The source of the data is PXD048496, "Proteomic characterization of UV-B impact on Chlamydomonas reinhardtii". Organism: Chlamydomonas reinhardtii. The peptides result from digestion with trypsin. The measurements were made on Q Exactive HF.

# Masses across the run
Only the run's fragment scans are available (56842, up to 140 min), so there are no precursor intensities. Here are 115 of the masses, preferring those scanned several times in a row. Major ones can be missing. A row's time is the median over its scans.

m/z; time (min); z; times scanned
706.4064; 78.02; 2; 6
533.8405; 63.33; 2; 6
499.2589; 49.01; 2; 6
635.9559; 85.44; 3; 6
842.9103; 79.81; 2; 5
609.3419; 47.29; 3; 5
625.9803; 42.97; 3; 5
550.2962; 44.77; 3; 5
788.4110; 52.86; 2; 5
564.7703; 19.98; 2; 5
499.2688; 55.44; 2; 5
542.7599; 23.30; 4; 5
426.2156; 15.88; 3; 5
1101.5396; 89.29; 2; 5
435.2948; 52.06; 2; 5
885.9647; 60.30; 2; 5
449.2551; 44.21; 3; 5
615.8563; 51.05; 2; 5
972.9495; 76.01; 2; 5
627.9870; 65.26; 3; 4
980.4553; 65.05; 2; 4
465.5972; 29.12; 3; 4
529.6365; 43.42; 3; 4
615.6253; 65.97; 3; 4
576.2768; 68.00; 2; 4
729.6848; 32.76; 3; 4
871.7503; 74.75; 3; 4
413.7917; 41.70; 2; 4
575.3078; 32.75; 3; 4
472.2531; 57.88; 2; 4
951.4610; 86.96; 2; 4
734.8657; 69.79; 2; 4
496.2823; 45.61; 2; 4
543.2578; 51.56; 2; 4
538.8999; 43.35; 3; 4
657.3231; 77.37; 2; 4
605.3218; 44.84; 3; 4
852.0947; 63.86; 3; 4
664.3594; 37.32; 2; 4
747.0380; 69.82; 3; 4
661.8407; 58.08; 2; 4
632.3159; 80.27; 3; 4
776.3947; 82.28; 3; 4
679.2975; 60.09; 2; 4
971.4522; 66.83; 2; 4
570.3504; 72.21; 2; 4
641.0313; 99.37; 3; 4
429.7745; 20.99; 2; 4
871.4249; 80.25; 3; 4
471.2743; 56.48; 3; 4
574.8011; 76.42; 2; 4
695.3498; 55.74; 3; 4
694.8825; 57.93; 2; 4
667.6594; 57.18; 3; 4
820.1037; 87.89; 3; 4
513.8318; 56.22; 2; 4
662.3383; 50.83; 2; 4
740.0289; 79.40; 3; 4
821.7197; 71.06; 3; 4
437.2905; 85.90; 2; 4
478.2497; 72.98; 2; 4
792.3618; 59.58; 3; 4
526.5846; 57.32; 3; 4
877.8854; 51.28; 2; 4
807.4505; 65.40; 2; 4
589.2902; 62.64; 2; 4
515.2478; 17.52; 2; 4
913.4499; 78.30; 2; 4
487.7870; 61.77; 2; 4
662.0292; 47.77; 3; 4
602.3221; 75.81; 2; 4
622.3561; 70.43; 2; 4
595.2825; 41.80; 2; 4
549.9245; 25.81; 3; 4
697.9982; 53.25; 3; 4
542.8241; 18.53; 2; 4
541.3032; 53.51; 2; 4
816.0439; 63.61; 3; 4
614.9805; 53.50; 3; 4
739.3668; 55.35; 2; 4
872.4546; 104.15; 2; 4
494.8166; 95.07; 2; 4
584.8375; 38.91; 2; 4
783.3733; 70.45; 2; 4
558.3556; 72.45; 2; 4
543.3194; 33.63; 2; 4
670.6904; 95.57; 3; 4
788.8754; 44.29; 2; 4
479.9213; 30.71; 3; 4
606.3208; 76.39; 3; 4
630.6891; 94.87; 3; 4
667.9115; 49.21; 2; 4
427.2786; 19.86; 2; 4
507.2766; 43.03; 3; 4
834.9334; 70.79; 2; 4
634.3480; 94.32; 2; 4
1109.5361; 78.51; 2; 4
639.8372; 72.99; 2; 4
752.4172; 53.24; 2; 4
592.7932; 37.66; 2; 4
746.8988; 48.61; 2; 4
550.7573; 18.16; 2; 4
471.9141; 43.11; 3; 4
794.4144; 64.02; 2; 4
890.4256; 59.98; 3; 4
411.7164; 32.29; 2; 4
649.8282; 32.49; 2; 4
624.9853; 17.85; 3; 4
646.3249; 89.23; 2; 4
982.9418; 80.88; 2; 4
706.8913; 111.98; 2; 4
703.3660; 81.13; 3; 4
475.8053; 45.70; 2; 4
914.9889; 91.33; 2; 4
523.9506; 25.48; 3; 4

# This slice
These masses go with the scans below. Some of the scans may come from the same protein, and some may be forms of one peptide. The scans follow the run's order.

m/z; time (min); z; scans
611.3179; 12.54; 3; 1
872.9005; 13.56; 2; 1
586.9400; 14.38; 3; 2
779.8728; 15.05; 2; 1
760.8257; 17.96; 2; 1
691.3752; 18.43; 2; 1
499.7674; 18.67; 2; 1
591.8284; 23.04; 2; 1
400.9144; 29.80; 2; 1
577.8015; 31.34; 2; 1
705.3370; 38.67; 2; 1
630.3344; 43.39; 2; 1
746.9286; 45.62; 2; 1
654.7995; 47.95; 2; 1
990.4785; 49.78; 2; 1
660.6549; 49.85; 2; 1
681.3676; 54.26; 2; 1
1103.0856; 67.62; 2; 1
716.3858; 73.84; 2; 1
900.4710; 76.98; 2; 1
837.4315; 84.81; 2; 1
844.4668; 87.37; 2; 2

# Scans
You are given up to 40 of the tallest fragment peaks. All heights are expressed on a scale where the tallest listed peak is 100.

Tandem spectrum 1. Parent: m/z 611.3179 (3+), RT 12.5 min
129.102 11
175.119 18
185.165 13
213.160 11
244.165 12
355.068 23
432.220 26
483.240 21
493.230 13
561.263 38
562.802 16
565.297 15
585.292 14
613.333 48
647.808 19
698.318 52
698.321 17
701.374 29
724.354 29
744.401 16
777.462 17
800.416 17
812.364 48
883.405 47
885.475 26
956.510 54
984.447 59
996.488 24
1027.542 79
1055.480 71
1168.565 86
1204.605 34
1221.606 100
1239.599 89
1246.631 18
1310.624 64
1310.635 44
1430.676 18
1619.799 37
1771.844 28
Top hit: LVATHAALATANHEAADR (99%)
Peaks accounted for: 1221.606: y_12-H2O, 1239.599: y_12, 1168.565: y_11, 1055.480: y_10, 984.447: y_9, 812.364: y_7, 883.405: y_8, 1310.635: y_13, 561.263: y_5, 1619.799: y_16, 724.354: y_14^2, 432.220: y_4, 175.119: y_1, 1430.676: y_14-NH3, 698.321: y_6, 777.462: b_8, 185.165: a_2, 213.160: b_2

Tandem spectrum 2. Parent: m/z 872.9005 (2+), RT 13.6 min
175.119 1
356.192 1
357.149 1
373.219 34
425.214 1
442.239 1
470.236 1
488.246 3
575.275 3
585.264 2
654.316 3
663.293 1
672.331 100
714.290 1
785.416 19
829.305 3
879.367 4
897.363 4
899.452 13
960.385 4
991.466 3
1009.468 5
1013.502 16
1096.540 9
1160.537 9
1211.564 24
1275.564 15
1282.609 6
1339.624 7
Top hit: LGGGGGADM(+15.99)NNLPSDPTR (99%)
Peaks accounted for: 672.331: y_6, 373.219: y_3, 1211.564: y_11-CH4SO, 785.416: y_7, 1013.502: y_9, 1275.564: y_11, 899.452: y_8, 1160.537: y_10, 1096.540: y_10-CH4SO, 1339.624: y_13-CH4SO, 1282.609: y_12-CH4SO, 1009.468: b_12-CH4SO, 960.385: b_11, 488.246: y_4, 654.316: y_6-H2O, 575.275: y_5, 585.264: b_8, 356.192: y_3-NH3, 714.290: b_9-H2O, 470.236: b_7, 175.119: y_1, 442.239: a_7

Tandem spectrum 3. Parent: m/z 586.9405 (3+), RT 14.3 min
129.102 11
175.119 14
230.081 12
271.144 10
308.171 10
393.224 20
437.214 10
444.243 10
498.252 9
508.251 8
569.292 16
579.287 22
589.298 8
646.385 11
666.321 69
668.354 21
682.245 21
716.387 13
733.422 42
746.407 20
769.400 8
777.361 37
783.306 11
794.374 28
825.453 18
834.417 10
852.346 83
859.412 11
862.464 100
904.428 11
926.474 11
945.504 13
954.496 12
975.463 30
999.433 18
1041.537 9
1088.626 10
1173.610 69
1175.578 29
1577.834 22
Top hit: AVHEQGDDIQSADFAR (99%)
Peaks accounted for: 852.346: b_8, 666.321: y_6, 794.374: y_7, 579.287: y_5, 393.224: y_3, 175.119: y_1, 308.171: b_3, 437.214: b_4, 508.251: y_4

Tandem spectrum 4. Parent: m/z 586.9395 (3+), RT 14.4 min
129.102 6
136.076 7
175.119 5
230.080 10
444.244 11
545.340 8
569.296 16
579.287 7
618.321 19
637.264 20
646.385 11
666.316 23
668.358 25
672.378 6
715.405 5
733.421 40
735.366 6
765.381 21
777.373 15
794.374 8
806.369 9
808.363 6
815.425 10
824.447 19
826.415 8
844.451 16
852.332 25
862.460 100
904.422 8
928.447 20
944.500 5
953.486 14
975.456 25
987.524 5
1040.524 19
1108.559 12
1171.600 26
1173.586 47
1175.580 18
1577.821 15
Same precursor as scan 3 and at about the same time. Shared peaks include that scan's b_8, y_1, y_5, y_6 and y_7.
Top hit: AVHEQGDDIQSADFAR (90%)
Peaks accounted for: 852.332: b_8, 666.316: y_6, 794.374: y_7, 579.287: y_5, 175.119: y_1

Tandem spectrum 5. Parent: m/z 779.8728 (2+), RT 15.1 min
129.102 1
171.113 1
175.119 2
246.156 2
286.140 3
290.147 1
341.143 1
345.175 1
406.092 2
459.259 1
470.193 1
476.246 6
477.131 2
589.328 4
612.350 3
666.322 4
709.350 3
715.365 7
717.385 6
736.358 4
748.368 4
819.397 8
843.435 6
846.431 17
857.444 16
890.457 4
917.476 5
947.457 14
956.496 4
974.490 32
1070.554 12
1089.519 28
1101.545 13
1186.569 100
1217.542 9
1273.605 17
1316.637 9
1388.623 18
Top hit: VADSPDGAEQISVDR (99%)
Peaks accounted for: 1186.569: y_11, 974.490: y_9, 1089.519: y_10, 1388.623: y_13, 1273.605: y_12, 846.431: y_7, 476.246: y_4, 717.385: y_6, 917.476: y_8, 589.328: y_5, 286.140: b_3, 175.119: y_1, 171.113: b_2, 290.147: y_2, 341.143: PDGA internal

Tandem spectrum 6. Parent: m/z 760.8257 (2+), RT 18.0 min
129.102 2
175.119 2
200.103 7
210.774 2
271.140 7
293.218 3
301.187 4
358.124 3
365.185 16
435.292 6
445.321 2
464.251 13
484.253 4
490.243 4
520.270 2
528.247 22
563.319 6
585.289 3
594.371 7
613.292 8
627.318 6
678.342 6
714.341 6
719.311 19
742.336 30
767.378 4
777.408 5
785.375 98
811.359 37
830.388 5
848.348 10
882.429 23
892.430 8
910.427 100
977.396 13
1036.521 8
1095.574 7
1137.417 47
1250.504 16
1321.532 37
Top hit: AQALC(+57.02)EEGGDWER (99%)
Peaks accounted for: 1137.417: y_9, 1321.532: y_11, 719.311: y_6, 1250.504: y_10, 977.396: y_8, 848.348: y_7, 271.140: b_3, 200.103: b_2, 490.243: y_3, 175.119: y_1

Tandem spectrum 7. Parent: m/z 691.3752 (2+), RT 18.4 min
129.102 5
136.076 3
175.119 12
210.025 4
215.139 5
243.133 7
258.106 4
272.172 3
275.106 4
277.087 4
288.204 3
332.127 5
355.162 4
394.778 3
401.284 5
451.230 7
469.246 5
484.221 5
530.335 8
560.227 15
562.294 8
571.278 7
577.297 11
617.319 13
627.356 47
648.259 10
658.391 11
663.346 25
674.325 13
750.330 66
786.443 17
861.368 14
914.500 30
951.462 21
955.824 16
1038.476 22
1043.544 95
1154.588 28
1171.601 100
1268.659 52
Top hit: LPQEQQQELLR (99%)
Peaks accounted for: 1171.601: y_9, 1043.544: y_8, 1268.659: y_10, 914.500: y_7, 1154.588: y_9-NH3, 786.443: y_6, 175.119: y_1, 577.297: y_9-H2O^2, 658.391: y_5, 530.335: y_4, 243.133: EL internal, 215.139: EL-CO internal, 401.284: y_3, 355.162: PQE internal, 258.106: QE internal, 288.204: y_2

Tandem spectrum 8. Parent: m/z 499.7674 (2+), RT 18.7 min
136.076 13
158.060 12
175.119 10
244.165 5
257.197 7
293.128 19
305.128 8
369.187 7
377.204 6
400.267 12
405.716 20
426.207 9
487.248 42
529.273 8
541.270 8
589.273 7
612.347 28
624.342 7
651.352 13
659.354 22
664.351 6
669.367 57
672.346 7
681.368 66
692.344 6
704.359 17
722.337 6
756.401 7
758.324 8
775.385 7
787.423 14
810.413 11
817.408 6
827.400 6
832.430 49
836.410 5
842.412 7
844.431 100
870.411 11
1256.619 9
Top hit: ELVAAGADPR (30%)
Peaks accounted for: 612.347: b_7, 175.119: y_1, 756.401: y_8, 369.187: y_3-H2O

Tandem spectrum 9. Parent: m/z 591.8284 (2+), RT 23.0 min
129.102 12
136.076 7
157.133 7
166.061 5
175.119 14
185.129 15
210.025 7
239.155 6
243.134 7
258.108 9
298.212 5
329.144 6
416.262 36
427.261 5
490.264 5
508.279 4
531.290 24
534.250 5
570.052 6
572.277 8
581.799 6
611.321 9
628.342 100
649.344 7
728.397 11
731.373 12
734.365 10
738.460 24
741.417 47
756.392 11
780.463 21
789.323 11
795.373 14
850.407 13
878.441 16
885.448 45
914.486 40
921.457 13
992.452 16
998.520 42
Top hit: ALLEQPN(+0.98)GLAR (98%)
Peaks accounted for: 628.342: y_6, 885.448: y_8, 998.520: y_9, 416.262: y_4, 531.290: y_5, 185.129: b_2, 175.119: y_1, 756.392: y_7, 611.321: y_6-NH3, 258.108: EQ internal, 157.133: a_2, 243.134: LE internal, 298.212: b_3, 427.261: b_4

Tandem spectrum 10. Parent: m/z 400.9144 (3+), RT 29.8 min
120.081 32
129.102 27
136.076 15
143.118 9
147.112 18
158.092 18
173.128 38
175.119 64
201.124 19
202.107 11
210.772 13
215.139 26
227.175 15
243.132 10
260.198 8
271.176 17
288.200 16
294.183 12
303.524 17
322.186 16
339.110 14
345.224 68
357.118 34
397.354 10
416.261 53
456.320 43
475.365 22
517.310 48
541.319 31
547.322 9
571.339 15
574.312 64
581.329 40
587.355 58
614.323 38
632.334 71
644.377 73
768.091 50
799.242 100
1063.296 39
Top hit: KLTLIDTAGIR (99%)
Peaks accounted for: 632.334: y_6, 345.224: y_3, 175.119: y_1, 416.261: y_4, 517.310: y_5, 456.320: b_4, 614.323: y_6-H2O, 158.092: y_1-NH3, 271.176: y_2-NH3, 288.200: y_2

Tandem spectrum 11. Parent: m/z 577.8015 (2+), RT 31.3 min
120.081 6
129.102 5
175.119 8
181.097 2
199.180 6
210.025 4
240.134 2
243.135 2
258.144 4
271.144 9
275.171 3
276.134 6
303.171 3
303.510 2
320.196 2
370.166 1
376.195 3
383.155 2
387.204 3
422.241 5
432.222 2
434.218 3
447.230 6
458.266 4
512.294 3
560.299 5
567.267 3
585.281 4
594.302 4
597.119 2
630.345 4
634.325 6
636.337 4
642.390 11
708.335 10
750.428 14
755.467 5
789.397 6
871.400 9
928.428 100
Top hit: LIGYNFASGGR (99%)
Peaks accounted for: 928.428: y_9, 708.335: y_7, 871.400: y_8, 175.119: y_1, 120.081: imm. F, 199.180: a_2, 447.230: y_5, 594.302: y_6, 376.195: y_4

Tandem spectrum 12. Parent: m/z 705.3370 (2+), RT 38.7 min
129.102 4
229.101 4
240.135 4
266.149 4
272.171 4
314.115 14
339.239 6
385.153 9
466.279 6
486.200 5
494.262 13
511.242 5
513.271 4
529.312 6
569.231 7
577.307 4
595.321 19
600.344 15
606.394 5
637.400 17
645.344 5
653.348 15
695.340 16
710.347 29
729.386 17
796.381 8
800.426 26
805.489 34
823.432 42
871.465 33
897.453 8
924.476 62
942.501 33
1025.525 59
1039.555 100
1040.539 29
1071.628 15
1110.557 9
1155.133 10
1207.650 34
Top hit: C(+39.99)IGATTLDEYRK (70%)
Peaks accounted for: 924.476: y_7, 1025.525: y_8, 823.432: y_6, 710.347: y_5, 595.321: y_4, 314.115: b_3, 385.153: b_4, 569.231: b_6-H2O, 466.279: y_3, 486.200: b_5, 129.102: y_1-H2O, 513.271: y_8^2, 577.307: y_10^2, 229.101: a_2

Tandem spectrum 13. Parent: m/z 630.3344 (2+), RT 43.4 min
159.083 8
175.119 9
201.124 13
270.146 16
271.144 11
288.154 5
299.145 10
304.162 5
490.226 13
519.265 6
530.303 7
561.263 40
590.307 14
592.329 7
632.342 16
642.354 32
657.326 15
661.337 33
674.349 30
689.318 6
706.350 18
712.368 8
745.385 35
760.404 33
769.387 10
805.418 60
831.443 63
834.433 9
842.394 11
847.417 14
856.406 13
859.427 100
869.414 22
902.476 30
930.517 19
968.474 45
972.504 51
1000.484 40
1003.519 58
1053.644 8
Top hit: SSLLNAIAGEER (99%)
Peaks accounted for: 859.427: y_8, 972.504: y_9, 561.263: y_5, 745.385: y_7, 674.349: y_6, 270.146: b_3-H2O, 657.326: y_6-NH3, 490.226: y_4, 842.394: y_8-NH3, 175.119: y_1, 288.154: b_3, 304.162: y_2

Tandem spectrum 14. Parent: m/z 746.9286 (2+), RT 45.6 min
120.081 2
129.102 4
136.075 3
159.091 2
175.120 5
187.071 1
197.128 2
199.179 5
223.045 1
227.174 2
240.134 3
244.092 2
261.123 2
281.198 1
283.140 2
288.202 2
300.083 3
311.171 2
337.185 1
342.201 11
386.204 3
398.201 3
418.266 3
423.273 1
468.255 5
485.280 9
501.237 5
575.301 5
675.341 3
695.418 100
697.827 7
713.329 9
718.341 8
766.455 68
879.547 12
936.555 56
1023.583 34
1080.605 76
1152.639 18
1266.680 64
Top hit: LLDAGSGLAPLPAAAR (99%)
Peaks accounted for: 695.418: y_7, 1080.605: y_12, 766.455: y_8, 1266.680: y_14, 936.555: y_10, 1023.583: y_11, 879.547: y_9, 342.201: b_3, 485.280: y_5, 175.120: y_1, 468.255: y_5-NH3, 199.179: a_2, 240.134: PAA internal, 311.171: PAAA internal, 227.174: b_2, 244.092: DAG internal, 187.071: DA internal

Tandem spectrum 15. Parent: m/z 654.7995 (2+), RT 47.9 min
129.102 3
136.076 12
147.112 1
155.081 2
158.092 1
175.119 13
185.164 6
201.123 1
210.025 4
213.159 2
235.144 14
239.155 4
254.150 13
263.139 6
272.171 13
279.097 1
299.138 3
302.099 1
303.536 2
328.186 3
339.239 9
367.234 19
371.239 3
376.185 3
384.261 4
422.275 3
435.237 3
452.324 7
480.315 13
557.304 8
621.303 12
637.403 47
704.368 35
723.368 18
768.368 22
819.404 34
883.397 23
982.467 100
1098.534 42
Top hit: VYYDFADM(+15.99)LR (99%)
Peaks accounted for: 982.467: y_8-CH4SO, 704.368: y_6-CH4SO, 819.404: y_7-CH4SO, 883.397: y_7, 768.368: y_6, 235.144: a_2, 175.119: y_1, 621.303: y_5, 136.076: imm. Y, 557.304: y_5-CH4SO, 263.139: b_2, 371.239: y_3-CH4SO, 435.237: y_3, 158.092: y_1-NH3

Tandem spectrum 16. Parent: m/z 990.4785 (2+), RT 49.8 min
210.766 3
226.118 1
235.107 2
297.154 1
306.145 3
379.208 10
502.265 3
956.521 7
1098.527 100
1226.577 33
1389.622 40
Top hit: YAAATLYQPGVTYSDGFR (90%)
Peaks accounted for: 1098.527: y_10, 1226.577: y_11, 379.208: y_3, 502.265: LYQP internal, 306.145: b_3, 235.107: b_2, 226.118: QP internal

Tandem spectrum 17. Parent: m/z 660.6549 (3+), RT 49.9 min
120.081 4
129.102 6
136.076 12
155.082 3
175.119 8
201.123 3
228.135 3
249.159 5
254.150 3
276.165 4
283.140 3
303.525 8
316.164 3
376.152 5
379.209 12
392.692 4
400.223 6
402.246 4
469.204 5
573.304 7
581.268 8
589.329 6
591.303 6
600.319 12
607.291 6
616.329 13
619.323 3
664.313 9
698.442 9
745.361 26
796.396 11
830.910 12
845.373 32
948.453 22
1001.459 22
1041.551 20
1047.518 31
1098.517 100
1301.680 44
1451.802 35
Top hit: YAAATLYQPGVTYSDGFR (90%)
Peaks accounted for: 1098.517: y_10, 845.373: y_7, 1001.459: y_9, 379.209: y_3, 136.076: imm. Y, 581.268: y_5, 175.119: y_1, 573.304: b_6-H2O, 591.303: b_6, 120.081: imm. F, 283.140: QPG internal, 254.150: PGV internal

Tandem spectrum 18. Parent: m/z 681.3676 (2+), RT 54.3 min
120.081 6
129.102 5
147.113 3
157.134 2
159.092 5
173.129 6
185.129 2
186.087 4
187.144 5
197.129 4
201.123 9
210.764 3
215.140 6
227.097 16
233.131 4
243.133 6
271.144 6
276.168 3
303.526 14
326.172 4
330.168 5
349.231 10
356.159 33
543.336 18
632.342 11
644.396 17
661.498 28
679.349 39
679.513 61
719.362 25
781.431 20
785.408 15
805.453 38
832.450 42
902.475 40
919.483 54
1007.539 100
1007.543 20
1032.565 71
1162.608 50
Top hit: SLELSLSELQSR (99%)
Peaks accounted for: 1032.565: y_9, 919.483: y_8, 832.450: y_7, 719.362: y_6, 632.342: y_5, 201.123: b_2, 173.129: a_2, 330.168: b_3

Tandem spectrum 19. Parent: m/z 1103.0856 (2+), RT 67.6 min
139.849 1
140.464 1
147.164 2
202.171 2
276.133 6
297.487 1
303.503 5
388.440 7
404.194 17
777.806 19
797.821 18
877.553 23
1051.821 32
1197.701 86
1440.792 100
Top hit: FQQVYVDQPNVAQTVSILR (60%)
Peaks accounted for: 1440.792: y_13, 1197.701: y_11, 404.194: b_3, 276.133: b_2

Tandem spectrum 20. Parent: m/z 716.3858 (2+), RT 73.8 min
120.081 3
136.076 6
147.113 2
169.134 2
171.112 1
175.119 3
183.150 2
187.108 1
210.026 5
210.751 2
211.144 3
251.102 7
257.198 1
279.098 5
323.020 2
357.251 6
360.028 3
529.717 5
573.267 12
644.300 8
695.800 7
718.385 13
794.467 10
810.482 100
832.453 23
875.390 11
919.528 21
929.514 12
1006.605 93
Top hit: DYFPVPPLSAGLR (90%)
Peaks accounted for: 810.482: y_8, 1006.605: y_10, 251.102: a_2, 136.076: imm. Y, 279.098: b_2, 175.119: y_1, 120.081: imm. F, 211.144: PL internal, 183.150: PL-CO internal, 171.112: GL internal

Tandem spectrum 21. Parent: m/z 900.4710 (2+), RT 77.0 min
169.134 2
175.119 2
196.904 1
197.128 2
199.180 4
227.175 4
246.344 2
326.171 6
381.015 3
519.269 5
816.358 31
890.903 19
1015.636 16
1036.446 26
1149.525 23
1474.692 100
Top hit: IIVPVELGYPEDNWR (90%)
Peaks accounted for: 1474.692: y_12, 816.358: y_6, 1036.446: y_8, 1149.525: y_9, 326.171: PVE internal, 227.175: b_2, 199.180: a_2, 175.119: y_1, 169.134: VP-CO internal, 197.128: VP internal

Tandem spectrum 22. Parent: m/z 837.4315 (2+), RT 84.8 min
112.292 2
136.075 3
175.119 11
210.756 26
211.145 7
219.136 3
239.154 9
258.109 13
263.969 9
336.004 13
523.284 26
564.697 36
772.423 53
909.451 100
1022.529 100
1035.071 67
Top hit: (-17.03)-QAVIQELTTMSGGTVR (65%)
Peaks accounted for: 1022.529: y_10, 909.451: y_9, 523.284: b_5, 258.109: QE internal, 175.119: y_1

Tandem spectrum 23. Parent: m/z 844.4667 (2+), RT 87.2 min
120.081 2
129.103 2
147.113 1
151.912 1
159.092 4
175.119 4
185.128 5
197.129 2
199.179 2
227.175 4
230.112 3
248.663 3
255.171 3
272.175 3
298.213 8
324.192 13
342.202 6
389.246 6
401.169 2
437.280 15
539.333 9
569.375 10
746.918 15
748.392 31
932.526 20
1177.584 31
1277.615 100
Top hit: AILLTDEALPFDTLR (99%)
Peaks accounted for: 1277.615: y_11, 748.392: y_6, 932.526: y_8, 298.213: b_3, 389.246: y_3, 185.128: b_2, 175.119: y_1, 227.175: IL internal, 199.179: IL-CO internal, 120.081: imm. F

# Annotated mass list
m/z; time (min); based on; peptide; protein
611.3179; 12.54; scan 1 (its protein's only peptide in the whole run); LVATHAALATANHEAADR; histidine kinase (A0A2K3E007) (rests on one peptide)
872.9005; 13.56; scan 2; LGGGGGADM(+15.99)NNLPSDPTR; Uncharacterized protein (A8IVH2)
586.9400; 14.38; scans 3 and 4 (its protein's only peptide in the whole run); AVHEQGDDIQSADFAR; Glycolipid transfer protein domain-containing protein (A0A2K3DV34) (rests on one peptide)
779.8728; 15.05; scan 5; VADSPDGAEQISVDR; GTPase Der (A0A2K3CTD6)
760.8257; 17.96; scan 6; AQALC(+57.02)EEGGDWER; 26S proteasome regulatory subunit RPN7 (A0A2K3D0E5)
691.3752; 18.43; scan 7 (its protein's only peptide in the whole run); LPQEQQQELLR; Integral membrane protein (A0A2K3DUS2) (rests on one peptide)
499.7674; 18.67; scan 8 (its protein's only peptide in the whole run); ELVAAGADPR (only a guess); Uncharacterized protein (A0A2K3DV84), if the peptide is right (rests on one peptide)
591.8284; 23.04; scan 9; ALLEQPN(+0.98)GLAR; Clp R domain-containing protein (A0A2K3E193)
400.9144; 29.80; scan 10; KLTLIDTAGIR; GTPase Der (A0A2K3CTD6)
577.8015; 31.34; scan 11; LIGYNFASGGR; Flagellar associated protein (A0A2K3D2B3)
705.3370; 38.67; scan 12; C(+39.99)IGATTLDEYRK (uncertain); Clp R domain-containing protein (A0A2K3E193), if the peptide is right
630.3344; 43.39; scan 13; SSLLNAIAGEER; GTPase Der (A0A2K3CTD6)
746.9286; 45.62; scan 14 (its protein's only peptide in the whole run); LLDAGSGLAPLPAAAR; Quinolinate synthase, chloroplastic (A0A2K3DLZ0) (rests on one peptide)
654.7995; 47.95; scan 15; VYYDFADM(+15.99)LR; Aminotransferase class V domain-containing protein (A8JFY9)
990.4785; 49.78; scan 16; YAAATLYQPGVTYSDGFR; Uncharacterized protein (A8IVH2)
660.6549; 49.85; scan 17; YAAATLYQPGVTYSDGFR; Uncharacterized protein (A8IVH2)
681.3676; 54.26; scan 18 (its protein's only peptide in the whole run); SLELSLSELQSR; Sulfite oxidase (A8JEP4) (rests on one peptide)
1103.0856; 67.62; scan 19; FQQVYVDQPNVAQTVSILR (uncertain); Clp R domain-containing protein (A0A2K3E193), if the peptide is right
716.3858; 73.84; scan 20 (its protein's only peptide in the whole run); DYFPVPPLSAGLR; Fungal lipase-type domain-containing protein (A0A2K3D8M6) (rests on one peptide)
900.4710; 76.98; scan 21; IIVPVELGYPEDNWR; peptidylprolyl isomerase (A0A2K3D521)
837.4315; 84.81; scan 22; (-17.03)-QAVIQELTTMSGGTVR (uncertain); Flagellar associated protein (A0A2K3D2B3), if the peptide is right
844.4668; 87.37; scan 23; AILLTDEALPFDTLR; Flagellar associated protein (A0A2K3D2B3)

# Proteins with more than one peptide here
- Scans 2, 16 and 17: 2 peptides of Uncharacterized protein (CHLRE_12g536800v5, A8IVH2). These scans cover residues 93-110 and 225-242 of its 280 residues.
- Scans 5, 10 and 13: 3 peptides of GTPase Der (CHLRE_16g658450v5, A0A2K3CTD6). These scans cover residues 9-20, 45-55 and 60-74 of its 305 residues.
- Scans 11 and 23: 2 peptides of Flagellar associated protein (CHLRE_12g487700v5, A0A2K3D2B3). These scans cover residues 287-301 and 707-717 of its 741 residues. Scan 22 may belong here too.